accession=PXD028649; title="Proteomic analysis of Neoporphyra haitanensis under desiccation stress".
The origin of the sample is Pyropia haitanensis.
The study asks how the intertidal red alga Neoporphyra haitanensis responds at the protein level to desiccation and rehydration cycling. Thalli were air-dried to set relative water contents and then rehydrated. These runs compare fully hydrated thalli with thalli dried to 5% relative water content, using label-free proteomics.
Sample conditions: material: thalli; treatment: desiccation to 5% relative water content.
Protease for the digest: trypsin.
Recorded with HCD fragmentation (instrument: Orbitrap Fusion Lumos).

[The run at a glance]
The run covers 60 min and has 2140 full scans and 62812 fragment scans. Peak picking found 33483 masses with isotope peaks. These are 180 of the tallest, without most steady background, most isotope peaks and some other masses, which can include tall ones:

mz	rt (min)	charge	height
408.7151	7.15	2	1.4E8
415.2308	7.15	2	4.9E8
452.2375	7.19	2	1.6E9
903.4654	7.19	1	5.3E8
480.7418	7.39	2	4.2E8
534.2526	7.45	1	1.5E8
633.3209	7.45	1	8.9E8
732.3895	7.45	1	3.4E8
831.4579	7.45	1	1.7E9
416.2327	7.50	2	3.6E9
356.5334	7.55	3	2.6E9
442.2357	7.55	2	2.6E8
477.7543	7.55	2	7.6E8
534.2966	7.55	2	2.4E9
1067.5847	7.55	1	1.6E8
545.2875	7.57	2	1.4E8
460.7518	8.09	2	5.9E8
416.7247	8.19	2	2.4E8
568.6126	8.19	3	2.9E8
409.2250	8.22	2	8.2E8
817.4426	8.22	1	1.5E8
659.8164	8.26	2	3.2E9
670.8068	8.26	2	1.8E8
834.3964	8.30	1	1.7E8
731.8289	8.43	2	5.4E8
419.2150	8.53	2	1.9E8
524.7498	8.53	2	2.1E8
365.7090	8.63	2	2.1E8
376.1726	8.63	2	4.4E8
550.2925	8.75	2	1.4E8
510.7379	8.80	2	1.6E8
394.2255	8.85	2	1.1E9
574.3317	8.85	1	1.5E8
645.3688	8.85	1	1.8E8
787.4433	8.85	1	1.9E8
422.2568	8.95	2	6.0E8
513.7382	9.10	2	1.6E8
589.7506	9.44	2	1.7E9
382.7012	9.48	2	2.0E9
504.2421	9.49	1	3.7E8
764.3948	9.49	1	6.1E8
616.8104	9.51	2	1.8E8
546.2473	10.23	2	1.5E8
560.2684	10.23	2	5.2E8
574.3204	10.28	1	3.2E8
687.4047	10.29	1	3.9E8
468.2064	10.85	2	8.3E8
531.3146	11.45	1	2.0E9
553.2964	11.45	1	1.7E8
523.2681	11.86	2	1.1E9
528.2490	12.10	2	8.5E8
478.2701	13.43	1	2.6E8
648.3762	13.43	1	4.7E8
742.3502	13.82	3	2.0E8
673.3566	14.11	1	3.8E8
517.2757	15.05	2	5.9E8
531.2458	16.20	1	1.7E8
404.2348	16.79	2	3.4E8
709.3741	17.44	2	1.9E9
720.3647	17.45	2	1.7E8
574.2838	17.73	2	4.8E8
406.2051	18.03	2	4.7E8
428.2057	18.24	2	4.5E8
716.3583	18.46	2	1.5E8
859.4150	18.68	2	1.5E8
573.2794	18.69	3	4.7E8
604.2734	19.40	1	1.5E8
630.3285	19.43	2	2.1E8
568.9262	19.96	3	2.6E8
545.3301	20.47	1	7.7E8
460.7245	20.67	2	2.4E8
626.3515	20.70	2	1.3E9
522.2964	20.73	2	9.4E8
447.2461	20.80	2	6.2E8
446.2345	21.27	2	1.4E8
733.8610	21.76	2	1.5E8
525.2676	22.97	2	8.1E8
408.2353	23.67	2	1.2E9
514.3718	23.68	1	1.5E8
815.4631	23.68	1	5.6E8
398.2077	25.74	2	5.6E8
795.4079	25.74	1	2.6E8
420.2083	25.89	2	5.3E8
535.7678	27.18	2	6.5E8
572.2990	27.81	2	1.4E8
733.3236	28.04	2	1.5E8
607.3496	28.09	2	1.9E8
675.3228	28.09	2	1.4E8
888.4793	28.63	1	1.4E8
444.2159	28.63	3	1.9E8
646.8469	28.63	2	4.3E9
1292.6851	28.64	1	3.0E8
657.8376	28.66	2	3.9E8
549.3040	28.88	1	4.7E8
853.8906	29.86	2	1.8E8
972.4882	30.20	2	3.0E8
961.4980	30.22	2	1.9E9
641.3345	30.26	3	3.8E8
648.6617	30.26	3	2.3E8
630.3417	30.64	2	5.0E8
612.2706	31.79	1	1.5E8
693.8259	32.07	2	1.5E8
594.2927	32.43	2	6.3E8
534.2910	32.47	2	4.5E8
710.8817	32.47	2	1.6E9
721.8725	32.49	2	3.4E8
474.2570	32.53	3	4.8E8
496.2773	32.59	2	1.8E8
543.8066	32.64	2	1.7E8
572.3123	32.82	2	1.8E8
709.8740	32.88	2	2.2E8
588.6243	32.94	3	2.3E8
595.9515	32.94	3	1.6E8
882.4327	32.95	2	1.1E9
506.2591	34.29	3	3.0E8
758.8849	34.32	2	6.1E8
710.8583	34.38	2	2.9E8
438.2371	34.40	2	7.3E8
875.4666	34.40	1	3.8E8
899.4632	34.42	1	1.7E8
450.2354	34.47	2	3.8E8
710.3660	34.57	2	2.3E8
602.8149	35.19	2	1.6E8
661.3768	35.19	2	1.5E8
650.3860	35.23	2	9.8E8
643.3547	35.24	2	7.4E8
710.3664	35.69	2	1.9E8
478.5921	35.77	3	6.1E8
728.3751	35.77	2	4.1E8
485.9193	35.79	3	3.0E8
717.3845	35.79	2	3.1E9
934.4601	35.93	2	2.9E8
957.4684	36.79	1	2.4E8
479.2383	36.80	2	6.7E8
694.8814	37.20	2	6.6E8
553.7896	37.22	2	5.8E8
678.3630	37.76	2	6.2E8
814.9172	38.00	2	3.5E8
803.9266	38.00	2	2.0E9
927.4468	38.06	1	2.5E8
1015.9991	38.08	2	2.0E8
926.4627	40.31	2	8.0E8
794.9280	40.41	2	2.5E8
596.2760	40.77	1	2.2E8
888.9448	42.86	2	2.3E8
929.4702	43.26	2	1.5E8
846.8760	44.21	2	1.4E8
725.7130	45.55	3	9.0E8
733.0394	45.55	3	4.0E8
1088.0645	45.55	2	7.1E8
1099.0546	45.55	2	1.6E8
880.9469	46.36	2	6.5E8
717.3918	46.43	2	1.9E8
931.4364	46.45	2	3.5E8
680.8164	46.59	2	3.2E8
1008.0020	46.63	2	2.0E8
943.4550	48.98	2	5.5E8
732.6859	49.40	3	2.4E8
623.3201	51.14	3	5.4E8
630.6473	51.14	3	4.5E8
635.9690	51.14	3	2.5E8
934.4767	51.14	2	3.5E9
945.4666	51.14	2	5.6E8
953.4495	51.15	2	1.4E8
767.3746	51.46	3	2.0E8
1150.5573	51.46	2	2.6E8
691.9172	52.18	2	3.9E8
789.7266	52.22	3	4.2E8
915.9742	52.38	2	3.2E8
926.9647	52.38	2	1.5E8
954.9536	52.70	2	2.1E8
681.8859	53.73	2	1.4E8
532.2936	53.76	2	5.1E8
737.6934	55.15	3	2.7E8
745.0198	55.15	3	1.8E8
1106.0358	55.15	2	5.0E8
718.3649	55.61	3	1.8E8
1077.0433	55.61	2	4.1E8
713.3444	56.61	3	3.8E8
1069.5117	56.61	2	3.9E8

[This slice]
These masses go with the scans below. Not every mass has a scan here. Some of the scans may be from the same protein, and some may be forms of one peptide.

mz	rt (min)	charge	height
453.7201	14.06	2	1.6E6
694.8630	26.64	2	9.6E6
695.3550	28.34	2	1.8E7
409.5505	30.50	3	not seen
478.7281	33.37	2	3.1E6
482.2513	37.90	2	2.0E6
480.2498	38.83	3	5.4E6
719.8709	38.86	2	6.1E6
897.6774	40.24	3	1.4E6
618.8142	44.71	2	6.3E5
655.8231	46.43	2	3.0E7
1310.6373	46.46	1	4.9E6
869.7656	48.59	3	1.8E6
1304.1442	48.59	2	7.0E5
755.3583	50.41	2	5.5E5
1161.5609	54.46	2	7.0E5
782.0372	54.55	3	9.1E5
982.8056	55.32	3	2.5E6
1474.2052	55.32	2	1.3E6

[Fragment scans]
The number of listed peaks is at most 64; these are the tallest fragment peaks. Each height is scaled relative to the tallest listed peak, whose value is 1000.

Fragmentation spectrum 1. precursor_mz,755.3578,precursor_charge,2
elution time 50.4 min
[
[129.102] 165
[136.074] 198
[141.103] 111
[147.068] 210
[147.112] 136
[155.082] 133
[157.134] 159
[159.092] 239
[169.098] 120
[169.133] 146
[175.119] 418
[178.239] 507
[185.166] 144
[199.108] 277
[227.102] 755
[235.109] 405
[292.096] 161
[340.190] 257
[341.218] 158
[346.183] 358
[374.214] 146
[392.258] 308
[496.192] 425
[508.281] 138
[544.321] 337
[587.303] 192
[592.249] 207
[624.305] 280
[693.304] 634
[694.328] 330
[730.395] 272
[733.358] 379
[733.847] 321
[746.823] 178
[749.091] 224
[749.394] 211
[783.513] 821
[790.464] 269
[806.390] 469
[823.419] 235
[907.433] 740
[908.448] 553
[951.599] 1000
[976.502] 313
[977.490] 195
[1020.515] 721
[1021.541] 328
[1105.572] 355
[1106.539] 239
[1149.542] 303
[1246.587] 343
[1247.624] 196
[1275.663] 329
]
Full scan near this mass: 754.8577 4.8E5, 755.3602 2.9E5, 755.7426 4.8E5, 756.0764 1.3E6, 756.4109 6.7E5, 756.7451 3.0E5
Match: DFPELTLTMDNGR via the M+1 peak
Confidence in the match: high, 99%
Matched peaks: 175.119 -> y1, 235.109 -> a2, 340.190 -> internal PEL, 346.183 -> y3, 592.249 -> y5, 693.304 -> y6, 806.390 -> y7, 907.433 -> y8, 1020.515 -> y9, 1149.542 -> y10, 1246.587 -> y11

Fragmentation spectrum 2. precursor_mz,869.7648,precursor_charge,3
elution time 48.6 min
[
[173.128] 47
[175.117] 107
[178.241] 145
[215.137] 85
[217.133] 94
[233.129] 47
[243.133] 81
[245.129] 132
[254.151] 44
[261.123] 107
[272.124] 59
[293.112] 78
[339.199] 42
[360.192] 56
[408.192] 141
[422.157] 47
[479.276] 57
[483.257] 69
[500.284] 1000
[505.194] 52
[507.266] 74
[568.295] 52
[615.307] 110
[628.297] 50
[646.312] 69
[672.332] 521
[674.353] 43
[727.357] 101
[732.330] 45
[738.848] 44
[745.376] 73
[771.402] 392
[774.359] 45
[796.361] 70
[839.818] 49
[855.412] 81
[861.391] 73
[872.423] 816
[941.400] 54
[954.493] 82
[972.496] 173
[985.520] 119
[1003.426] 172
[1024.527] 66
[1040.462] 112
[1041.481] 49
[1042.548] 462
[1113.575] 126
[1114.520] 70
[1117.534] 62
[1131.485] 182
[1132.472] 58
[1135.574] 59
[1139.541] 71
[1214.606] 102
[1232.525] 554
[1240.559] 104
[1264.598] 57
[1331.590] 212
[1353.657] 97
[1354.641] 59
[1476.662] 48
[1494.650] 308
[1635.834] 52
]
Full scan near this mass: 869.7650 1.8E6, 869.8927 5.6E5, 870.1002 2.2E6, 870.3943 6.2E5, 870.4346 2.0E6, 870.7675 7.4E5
Match: LEGSSATVQVYEETAGLTVGDPVER
Confidence in the match: high, 99%
Matched peaks: 175.117 -> y1, 215.137 -> a2, 243.133 -> b2, 272.124 -> internal VGD, 293.112 -> internal YE, 422.157 -> internal YEE, 483.257 -> y4-NH3, 500.284 -> y4, 615.307 -> y5, 628.297 -> b7-H2O, 646.312 -> b7, 672.332 -> y6, 727.357 -> b8-H2O, 745.376 -> b8, 771.402 -> y7, 855.412 -> b9-H2O, 954.493 -> b10-H2O, 972.496 -> b10, 985.520 -> y9, 1024.527 -> y10-H2O, 1042.548 -> y10, 1113.575 -> y11, 1117.534 -> b11-H2O, 1135.574 -> b11, 1264.598 -> b12, 1476.662 -> b14-H2O

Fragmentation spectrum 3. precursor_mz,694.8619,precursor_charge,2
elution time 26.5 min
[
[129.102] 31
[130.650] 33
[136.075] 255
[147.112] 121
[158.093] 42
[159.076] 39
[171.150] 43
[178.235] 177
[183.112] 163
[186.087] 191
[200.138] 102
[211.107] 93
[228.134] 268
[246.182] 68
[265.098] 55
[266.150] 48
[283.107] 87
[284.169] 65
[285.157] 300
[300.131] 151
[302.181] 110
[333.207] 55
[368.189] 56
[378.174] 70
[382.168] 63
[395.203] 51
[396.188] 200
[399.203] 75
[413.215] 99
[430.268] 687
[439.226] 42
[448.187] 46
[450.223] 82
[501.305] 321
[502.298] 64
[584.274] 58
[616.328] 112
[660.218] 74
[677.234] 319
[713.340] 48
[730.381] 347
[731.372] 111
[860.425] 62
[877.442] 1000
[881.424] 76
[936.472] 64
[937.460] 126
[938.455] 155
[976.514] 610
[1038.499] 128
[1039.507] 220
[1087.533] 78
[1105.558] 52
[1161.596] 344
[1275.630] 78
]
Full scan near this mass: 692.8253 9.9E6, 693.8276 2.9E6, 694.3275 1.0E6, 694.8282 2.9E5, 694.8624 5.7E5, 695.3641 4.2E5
Match: LNGQVFNDAPSVK
Confidence in the match: high, 99%
Matched peaks: 129.102 -> y1-H2O, 147.112 -> y1, 158.093 -> internal GQ-CO, 186.087 -> internal GQ, 200.138 -> a2, 211.107 -> b2-NH3, 228.134 -> b2, 246.182 -> y2, 285.157 -> b3, 300.131 -> internal NGQ, 395.203 -> b4-H2O, 396.188 -> b4-NH3, 413.215 -> b4, 430.268 -> y4, 439.226 -> y8(2+), 448.187 -> internal FNDA, 501.305 -> y5, 616.328 -> y6, 713.340 -> y7-NH3, 730.381 -> y7, 860.425 -> y8-NH3, 877.442 -> y8, 976.514 -> y9, 1038.499 -> b10-H2O, 1087.533 -> y10-NH3, 1161.596 -> y11, 1275.630 -> y12

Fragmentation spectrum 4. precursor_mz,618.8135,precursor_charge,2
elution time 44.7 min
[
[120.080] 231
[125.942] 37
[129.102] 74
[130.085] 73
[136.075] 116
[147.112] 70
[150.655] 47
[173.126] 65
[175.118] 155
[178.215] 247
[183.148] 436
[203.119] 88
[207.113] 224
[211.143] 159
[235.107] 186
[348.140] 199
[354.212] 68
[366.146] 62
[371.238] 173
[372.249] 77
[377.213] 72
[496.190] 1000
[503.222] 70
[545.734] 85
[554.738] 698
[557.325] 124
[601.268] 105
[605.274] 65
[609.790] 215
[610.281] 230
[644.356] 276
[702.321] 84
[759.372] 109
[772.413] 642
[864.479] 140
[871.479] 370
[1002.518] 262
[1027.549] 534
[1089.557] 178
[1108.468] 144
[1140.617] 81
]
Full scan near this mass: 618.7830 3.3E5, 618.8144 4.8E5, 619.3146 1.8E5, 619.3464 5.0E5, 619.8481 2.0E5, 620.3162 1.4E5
Match: FSMVQSWPVR
Confidence in the match: high, 99%
Matched peaks: 120.080 -> immonium F, 175.118 -> y1, 207.113 -> a2, 235.107 -> b2, 348.140 -> b3-H2O, 354.212 -> y3-NH3, 366.146 -> b3, 371.238 -> y3, 557.325 -> y4, 644.356 -> y5, 772.413 -> y6, 871.479 -> y7, 1002.518 -> y8, 1089.557 -> y9

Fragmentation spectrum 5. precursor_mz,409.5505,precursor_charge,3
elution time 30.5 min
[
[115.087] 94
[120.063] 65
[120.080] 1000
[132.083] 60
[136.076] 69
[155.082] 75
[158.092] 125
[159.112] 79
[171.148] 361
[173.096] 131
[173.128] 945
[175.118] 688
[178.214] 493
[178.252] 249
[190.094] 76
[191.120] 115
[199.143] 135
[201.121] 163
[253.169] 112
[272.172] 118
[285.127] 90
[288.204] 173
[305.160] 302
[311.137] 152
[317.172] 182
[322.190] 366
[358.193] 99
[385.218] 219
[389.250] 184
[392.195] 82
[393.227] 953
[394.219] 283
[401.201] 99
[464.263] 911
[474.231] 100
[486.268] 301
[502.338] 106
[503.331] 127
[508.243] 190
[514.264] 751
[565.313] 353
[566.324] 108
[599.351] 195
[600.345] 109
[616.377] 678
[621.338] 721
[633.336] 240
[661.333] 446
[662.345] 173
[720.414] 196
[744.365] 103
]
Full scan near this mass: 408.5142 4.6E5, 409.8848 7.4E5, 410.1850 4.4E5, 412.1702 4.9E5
Match: LRDEFTAAFR via the M+1 peak
Confidence in the match: high, 99%
Matched peaks: 120.080 -> immonium F, 158.092 -> y1-NH3, 175.118 -> y1, 253.169 -> b2-NH3, 305.160 -> y2-NH3, 322.190 -> y2, 385.218 -> b3, 393.227 -> y3, 464.263 -> y4, 486.268 -> a4, 514.264 -> b4, 565.313 -> y5, 633.336 -> a5, 661.333 -> b5, 744.365 -> b6-H2O

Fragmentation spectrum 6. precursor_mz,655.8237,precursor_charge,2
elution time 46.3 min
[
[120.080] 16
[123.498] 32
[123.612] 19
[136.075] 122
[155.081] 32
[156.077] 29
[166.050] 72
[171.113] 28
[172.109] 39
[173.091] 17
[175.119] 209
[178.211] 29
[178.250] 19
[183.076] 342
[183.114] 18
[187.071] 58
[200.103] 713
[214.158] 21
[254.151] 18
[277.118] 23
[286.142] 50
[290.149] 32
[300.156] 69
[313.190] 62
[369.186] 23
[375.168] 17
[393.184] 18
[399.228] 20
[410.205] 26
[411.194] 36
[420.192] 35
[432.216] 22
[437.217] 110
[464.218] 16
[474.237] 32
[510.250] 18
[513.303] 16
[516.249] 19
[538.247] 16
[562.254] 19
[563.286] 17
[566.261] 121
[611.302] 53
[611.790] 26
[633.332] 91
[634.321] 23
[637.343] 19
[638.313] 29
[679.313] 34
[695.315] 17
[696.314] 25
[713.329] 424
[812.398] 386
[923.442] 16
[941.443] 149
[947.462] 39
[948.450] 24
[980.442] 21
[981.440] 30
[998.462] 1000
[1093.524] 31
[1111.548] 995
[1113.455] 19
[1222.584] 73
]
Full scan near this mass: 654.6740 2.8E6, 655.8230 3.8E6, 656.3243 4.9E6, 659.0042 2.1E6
Match: AQLGEVFEFDR
Confidence in the match: high, 99%
Matched peaks: 120.080 -> immonium F, 171.113 -> internal LG, 172.109 -> a2, 175.119 -> y1, 183.076 -> b2-NH3, 187.071 -> internal GE, 200.103 -> b2, 277.118 -> internal FE, 286.142 -> internal GEV, 290.149 -> y2, 300.156 -> internal LGE, 313.190 -> b3, 399.228 -> internal LGEV, 420.192 -> y3-NH3, 437.217 -> y3, 566.261 -> y4, 611.302 -> y10-H2O(2+), 611.790 -> y10-NH3(2+), 695.315 -> y5-H2O, 713.329 -> y5, 812.398 -> y6, 941.443 -> y7, 981.440 -> y8-NH3, 998.462 -> y8, 1111.548 -> y9, 1222.584 -> y10-NH3

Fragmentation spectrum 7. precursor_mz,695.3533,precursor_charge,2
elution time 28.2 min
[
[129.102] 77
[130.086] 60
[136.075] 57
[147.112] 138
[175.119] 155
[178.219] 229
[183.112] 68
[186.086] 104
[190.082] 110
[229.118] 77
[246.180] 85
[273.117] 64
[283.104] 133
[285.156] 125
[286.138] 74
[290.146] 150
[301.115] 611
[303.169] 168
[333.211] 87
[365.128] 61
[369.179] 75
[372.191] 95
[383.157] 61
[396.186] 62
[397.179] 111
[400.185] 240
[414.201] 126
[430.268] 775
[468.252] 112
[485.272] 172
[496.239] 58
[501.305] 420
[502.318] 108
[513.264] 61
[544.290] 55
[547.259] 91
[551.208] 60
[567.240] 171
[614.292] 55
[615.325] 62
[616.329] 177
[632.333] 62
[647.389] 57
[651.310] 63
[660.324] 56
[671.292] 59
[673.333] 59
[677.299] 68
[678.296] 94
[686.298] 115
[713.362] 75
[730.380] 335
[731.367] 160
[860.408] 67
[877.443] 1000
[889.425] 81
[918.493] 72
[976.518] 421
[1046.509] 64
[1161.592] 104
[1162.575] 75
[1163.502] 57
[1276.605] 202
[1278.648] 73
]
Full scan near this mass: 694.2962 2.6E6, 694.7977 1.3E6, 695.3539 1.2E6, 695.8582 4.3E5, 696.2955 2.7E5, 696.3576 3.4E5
Compared with scan 3, this peptide measures about 0.98 Da heavier. The peaks in common include scan 3's y2, y4, y5, y6, y7, y8, y9 and y11. Shifted by that mass: that scan's b2 to 229.118, b3 to 286.138, b4 to 414.201, y12 to 1276.605.
Match: LN(+0.98)GQVFNDAPSVK
Confidence in the match: high, 99%
Matched peaks: 129.102 -> y1-H2O, 130.086 -> y1-NH3, 147.112 -> y1, 186.086 -> internal GQ, 229.118 -> b2, 246.180 -> y2, 285.156 -> internal GQV, 286.138 -> b3, 301.115 -> internal N(+0.98)GQ, 333.211 -> y3, 396.186 -> b4-H2O, 397.179 -> b4-NH3, 400.185 -> internal N(+0.98)GQV, 414.201 -> b4, 430.268 -> y4, 485.272 -> a5, 496.239 -> b5-NH3, 501.305 -> y5, 513.264 -> b5, 616.329 -> y6, 660.324 -> b6, 730.380 -> y7, 860.408 -> y8-NH3, 877.443 -> y8, 976.518 -> y9, 1161.592 -> y11, 1276.605 -> y12

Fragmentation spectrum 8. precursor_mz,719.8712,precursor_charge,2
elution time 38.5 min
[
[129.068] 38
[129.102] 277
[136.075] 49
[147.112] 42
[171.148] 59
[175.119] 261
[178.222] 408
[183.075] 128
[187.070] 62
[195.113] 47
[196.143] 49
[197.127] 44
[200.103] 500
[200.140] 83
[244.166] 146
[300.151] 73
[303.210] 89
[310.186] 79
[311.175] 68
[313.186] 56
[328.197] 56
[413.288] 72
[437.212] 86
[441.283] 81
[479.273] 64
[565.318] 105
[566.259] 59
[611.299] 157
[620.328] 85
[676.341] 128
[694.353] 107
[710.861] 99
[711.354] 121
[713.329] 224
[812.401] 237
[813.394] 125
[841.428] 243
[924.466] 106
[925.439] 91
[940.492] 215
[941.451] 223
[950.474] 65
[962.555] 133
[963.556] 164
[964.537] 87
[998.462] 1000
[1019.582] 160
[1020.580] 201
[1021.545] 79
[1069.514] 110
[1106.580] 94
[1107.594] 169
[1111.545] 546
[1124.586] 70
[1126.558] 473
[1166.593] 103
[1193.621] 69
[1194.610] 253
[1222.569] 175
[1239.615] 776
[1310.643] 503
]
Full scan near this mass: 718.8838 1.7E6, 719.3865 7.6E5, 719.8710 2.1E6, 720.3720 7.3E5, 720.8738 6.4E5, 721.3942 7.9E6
Relative to scan 6, this peptide measures about 128.10 Da heavier. Shared peaks include that scan's y1, y3, y4, y5, y6, y7, y8 and y9. Shifted by that mass: that scan's b2 to 328.197 (b3 here), b3 to 441.283 (b4 here).
Match: KAQLGEVFEFDR
Confidence in the match: high, 99%
Matched peaks: 175.119 -> y1, 187.070 -> internal GE, 200.103 -> internal AQ, 200.140 -> b2, 310.186 -> b3-H2O, 311.175 -> b3-NH3, 313.186 -> internal AQL, 328.197 -> b3, 413.288 -> a4, 437.212 -> y3, 441.283 -> b4, 566.259 -> y4, 611.299 -> y10-H2O(2+), 710.861 -> precursor-H2O(2+), 711.354 -> precursor-NH3(2+), 713.329 -> y5, 812.401 -> y6, 941.451 -> y7, 998.462 -> y8, 1111.545 -> y9, 1222.569 -> y10-NH3, 1239.615 -> y10, 1310.643 -> y11

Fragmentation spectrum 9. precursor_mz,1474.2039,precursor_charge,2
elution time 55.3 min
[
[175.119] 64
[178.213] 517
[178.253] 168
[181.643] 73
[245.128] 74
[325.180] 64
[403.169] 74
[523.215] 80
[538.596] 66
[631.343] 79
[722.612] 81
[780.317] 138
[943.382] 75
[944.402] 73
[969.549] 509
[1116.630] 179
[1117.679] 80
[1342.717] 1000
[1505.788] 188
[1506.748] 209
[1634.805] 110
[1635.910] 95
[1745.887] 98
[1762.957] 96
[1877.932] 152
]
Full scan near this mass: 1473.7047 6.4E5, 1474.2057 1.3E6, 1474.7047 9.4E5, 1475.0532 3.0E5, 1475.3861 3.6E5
Match: YQGALEPFYDEQYPEFPQLQQTVR via the M+1 peak
Confidence in the match: fairly high, 90%
Matched peaks: 175.119 -> y1, 245.128 -> internal PF, 403.169 -> b4-NH3, 631.343 -> y5, 969.549 -> y8, 1116.630 -> y9, 1342.717 -> y11, 1505.788 -> y12, 1877.932 -> y15

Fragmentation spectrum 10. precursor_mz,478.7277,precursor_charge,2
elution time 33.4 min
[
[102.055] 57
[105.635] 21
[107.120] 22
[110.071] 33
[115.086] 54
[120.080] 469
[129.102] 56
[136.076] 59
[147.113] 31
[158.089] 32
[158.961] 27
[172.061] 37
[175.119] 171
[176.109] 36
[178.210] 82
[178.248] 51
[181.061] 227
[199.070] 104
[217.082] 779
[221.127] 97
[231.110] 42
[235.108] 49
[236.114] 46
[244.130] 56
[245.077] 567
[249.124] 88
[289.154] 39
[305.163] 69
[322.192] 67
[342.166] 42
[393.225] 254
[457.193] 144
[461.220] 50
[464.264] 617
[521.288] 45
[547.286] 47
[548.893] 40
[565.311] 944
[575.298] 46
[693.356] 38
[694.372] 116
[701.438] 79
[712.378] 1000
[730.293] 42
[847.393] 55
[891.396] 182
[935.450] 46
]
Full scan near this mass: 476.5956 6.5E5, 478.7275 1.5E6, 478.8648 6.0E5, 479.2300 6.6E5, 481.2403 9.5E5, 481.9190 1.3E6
Match: DEFTAAFR
Confidence in the match: high, 99%
Matched peaks: 102.055 -> immonium E, 120.080 -> immonium F, 175.119 -> y1, 217.082 -> a2, 221.127 -> internal FT-CO, 244.130 -> internal TAA, 245.077 -> b2, 249.124 -> internal FT, 305.163 -> y2-NH3, 322.192 -> y2, 393.225 -> y3, 464.264 -> y4, 565.311 -> y5, 694.372 -> y6-H2O, 712.378 -> y6

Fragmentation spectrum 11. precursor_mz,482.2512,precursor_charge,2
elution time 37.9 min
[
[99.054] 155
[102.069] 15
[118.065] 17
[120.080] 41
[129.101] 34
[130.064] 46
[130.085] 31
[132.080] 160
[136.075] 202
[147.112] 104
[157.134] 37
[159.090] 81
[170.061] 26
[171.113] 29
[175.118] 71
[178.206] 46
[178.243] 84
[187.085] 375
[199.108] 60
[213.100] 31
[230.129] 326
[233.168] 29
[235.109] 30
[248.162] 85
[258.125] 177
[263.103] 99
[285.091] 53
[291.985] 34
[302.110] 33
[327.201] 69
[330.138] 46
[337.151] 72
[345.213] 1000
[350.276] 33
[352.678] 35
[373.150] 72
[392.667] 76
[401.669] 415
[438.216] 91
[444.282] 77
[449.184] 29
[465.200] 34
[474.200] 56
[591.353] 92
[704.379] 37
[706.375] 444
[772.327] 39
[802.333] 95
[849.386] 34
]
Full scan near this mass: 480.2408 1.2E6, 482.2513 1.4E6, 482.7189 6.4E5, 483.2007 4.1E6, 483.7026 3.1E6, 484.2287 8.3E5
Match: AWDFVPTK
Confidence in the match: high, 99%
Matched peaks: 120.080 -> immonium F, 129.101 -> y1-H2O, 130.085 -> y1-NH3, 147.112 -> y1, 159.090 -> immonium W, 171.113 -> internal PT-CO, 199.108 -> internal PT, 230.129 -> a2, 235.109 -> internal DF-CO, 248.162 -> y2, 258.125 -> b2, 263.103 -> internal DF, 327.201 -> y3-H2O, 345.213 -> y3, 373.150 -> b3, 438.216 -> y7-NH3(2+), 444.282 -> y4, 449.184 -> internal WDF, 591.353 -> y5, 706.375 -> y6

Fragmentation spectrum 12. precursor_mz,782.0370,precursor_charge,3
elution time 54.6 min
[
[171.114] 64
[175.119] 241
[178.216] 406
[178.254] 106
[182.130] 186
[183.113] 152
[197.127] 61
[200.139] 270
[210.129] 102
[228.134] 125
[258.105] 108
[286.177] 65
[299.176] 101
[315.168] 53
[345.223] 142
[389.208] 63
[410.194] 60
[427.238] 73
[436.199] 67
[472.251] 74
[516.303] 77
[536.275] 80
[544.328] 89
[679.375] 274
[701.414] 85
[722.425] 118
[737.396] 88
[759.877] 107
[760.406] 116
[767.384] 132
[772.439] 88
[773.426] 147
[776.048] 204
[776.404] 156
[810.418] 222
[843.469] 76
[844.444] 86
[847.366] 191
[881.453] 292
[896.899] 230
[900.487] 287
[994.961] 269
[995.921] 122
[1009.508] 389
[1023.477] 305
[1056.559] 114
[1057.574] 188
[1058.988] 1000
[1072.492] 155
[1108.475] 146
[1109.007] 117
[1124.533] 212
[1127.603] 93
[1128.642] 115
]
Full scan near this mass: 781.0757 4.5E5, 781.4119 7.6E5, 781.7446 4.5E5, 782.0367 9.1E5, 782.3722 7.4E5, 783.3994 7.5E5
Match: QVAGPVVTADEMDGAAMYELVR and a sodium ion in place of a proton (+21.982 Da), position not fixed by the fragments
Confidence in the match: fairly high, 90%
Matched peaks: 171.114 -> internal VA, 175.119 -> y1, 197.127 -> internal PV, 200.139 -> a2, 228.134 -> b2, 299.176 -> b3, 679.375 -> y5, 810.418 -> y6, 847.366 -> y15(2+), 881.453 -> y7, 896.899 -> y16(2+), 994.961 -> y18(2+), 1009.508 -> y9, 1023.477 -> y19(2+), 1058.988 -> y20(2+), 1072.492 -> b11-NH3, 1124.533 -> y10

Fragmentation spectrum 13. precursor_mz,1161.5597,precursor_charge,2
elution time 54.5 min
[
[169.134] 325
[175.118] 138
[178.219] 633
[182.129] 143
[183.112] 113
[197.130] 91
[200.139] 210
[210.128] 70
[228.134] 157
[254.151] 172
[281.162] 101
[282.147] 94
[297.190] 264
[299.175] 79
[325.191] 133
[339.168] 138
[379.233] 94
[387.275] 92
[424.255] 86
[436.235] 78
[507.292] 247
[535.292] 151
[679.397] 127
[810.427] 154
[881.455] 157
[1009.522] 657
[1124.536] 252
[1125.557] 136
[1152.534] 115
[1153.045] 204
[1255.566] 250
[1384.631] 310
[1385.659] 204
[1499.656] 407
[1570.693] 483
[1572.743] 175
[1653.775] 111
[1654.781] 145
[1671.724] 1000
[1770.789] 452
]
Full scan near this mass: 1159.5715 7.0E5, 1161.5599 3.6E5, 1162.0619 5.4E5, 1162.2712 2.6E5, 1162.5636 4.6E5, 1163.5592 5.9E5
Compared with scan 12, this peptide measures about 21.98 Da lighter. Shared peaks include that scan's b2, b3, y1, y6, y7, y9 and y10.
Match: QVAGPVVTADEMDGAAMYELVR
Confidence in the match: high, 99%
Matched peaks: 169.134 -> internal PV-CO, 175.118 -> y1, 197.130 -> internal PV, 200.139 -> a2, 228.134 -> b2, 254.151 -> internal GPV, 281.162 -> b3-H2O, 282.147 -> b3-NH3, 299.175 -> b3, 339.168 -> b4-NH3, 387.275 -> y3, 535.292 -> b6-NH3, 810.427 -> y6, 881.455 -> y7, 1009.522 -> y9, 1124.536 -> y10, 1152.534 -> precursor-H2O(2+), 1153.045 -> precursor-NH3(2+), 1255.566 -> y11, 1384.631 -> y12, 1499.656 -> y13, 1570.693 -> y14, 1671.724 -> y15, 1770.789 -> y16

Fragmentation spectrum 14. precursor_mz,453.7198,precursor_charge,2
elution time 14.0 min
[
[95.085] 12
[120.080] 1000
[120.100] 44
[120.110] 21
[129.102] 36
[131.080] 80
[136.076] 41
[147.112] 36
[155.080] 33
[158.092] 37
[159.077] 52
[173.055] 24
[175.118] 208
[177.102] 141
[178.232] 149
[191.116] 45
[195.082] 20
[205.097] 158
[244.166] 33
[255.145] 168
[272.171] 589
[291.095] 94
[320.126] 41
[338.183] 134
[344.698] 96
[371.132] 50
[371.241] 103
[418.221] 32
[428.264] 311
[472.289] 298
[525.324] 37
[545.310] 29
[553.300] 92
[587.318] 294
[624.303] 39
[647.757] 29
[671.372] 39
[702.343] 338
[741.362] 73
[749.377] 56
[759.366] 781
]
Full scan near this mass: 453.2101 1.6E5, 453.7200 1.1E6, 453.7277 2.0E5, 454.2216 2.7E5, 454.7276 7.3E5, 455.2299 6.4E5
Match: FGDDTVPR
Confidence in the match: high, 99%
Matched peaks: 120.080 -> immonium F, 158.092 -> y1-NH3, 173.055 -> internal GD, 175.118 -> y1, 177.102 -> a2, 205.097 -> b2, 255.145 -> y2-NH3, 272.171 -> y2, 320.126 -> b3, 371.241 -> y3, 472.289 -> y4, 587.318 -> y5, 702.343 -> y6, 741.362 -> y7-H2O, 759.366 -> y7

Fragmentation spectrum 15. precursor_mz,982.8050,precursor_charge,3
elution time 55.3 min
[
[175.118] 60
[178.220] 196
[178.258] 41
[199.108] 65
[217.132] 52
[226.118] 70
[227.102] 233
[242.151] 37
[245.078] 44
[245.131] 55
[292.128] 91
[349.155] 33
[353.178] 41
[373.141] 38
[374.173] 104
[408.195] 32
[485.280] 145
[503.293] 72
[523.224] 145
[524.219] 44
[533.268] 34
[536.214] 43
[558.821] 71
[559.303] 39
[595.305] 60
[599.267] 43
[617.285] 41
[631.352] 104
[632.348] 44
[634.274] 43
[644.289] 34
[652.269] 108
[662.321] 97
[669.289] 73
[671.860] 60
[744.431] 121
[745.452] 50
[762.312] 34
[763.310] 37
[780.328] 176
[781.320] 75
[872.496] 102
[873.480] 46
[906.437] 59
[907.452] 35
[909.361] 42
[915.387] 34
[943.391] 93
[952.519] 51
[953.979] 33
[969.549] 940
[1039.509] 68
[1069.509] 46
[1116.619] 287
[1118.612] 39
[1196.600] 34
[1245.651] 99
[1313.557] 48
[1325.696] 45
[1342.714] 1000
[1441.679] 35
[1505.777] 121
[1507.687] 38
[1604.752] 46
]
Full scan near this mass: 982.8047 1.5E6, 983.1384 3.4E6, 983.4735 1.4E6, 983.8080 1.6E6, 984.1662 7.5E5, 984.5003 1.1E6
Match: YQGALEPFYDEQYPEFPQLQQTVR
Confidence in the match: high, 99%
Matched peaks: 175.118 -> y1, 199.108 -> internal EP-CO, 217.132 -> internal PF-CO, 226.118 -> internal PQ, 227.102 -> internal EP, 242.151 -> internal QL, 245.078 -> internal DE, 245.131 -> internal PF, 292.128 -> b2, 349.155 -> b3, 374.173 -> internal EPF, 408.195 -> internal PFY, 485.280 -> y8(2+), 503.293 -> y4, 533.268 -> b5, 558.821 -> y9(2+), 631.352 -> y5, 662.321 -> b6, 671.860 -> y11(2+), 744.431 -> y6, 872.496 -> y7, 906.437 -> b8, 952.519 -> y8-NH3, 969.549 -> y8, 1069.509 -> b9, 1116.619 -> y9, 1245.651 -> y10, 1313.557 -> b11, 1325.696 -> y11-NH3, 1342.714 -> y11, 1505.777 -> y12

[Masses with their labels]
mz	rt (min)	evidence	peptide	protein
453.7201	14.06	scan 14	FGDDTVPR	Uncharacterized protein (A0ACC3C0T7)
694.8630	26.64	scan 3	LNGQVFNDAPSVK	psbB
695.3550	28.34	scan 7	LN(+0.98)GQVFNDAPSVK	psbB
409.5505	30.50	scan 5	LRDEFTAAFR via the M+1 peak	Uncharacterized protein (A0ACC3CI98)
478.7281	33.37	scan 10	DEFTAAFR	Uncharacterized protein (A0ACC3CI98)
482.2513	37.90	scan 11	AWDFVPTK	Uncharacterized protein (A0ACC3CI98)
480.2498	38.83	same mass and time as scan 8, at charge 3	KAQLGEVFEFDR	psbB
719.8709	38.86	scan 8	KAQLGEVFEFDR	psbB
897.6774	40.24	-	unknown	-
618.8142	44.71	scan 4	FSMVQSWPVR	Uncharacterized protein (A0ACC3CI98)
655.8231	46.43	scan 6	AQLGEVFEFDR	psbB
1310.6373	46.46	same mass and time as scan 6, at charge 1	AQLGEVFEFDR	psbB
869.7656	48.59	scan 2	LEGSSATVQVYEETAGLTVGDPVER	Uncharacterized protein (A0ACC3CI98)
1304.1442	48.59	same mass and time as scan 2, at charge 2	LEGSSATVQVYEETAGLTVGDPVER	Uncharacterized protein (A0ACC3CI98)
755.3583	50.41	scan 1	DFPELTLTMDNGR via the M+1 peak	Uncharacterized protein (A0ACC3CI98)
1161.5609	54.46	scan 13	QVAGPVVTADEMDGAAMYELVR	Uncharacterized protein (A0ACC3CI98)
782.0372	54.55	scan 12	QVAGPVVTADEMDGAAMYELVR + a sodium ion in place of a proton (+21.982 Da) (site open)	Uncharacterized protein (A0ACC3CI98)
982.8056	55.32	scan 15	YQGALEPFYDEQYPEFPQLQQTVR	Uncharacterized protein (A0ACC3CI98)
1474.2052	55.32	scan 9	YQGALEPFYDEQYPEFPQLQQTVR via the M+1 peak	Uncharacterized protein (A0ACC3CI98)

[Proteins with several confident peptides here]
- Scans 1, 2, 4, 5, 9, 10, 11, 12, 13 and 15: 8 peptides of Uncharacterized protein (I4F81_012465, A0ACC3CI98, Pyropia yezoensis). These scans cover residues 17-38, 51-75, 126-133, 197-206, 284-296, 452-475 and 598-607 of its 613 residues.
- Scans 3, 6, 7 and 8: 3 peptides of Photosystem II CP47 reaction center protein (psbB, Q1XDG4, Pyropia yezoensis). These scans cover residues 406-418 and 423-434 of its 509 residues.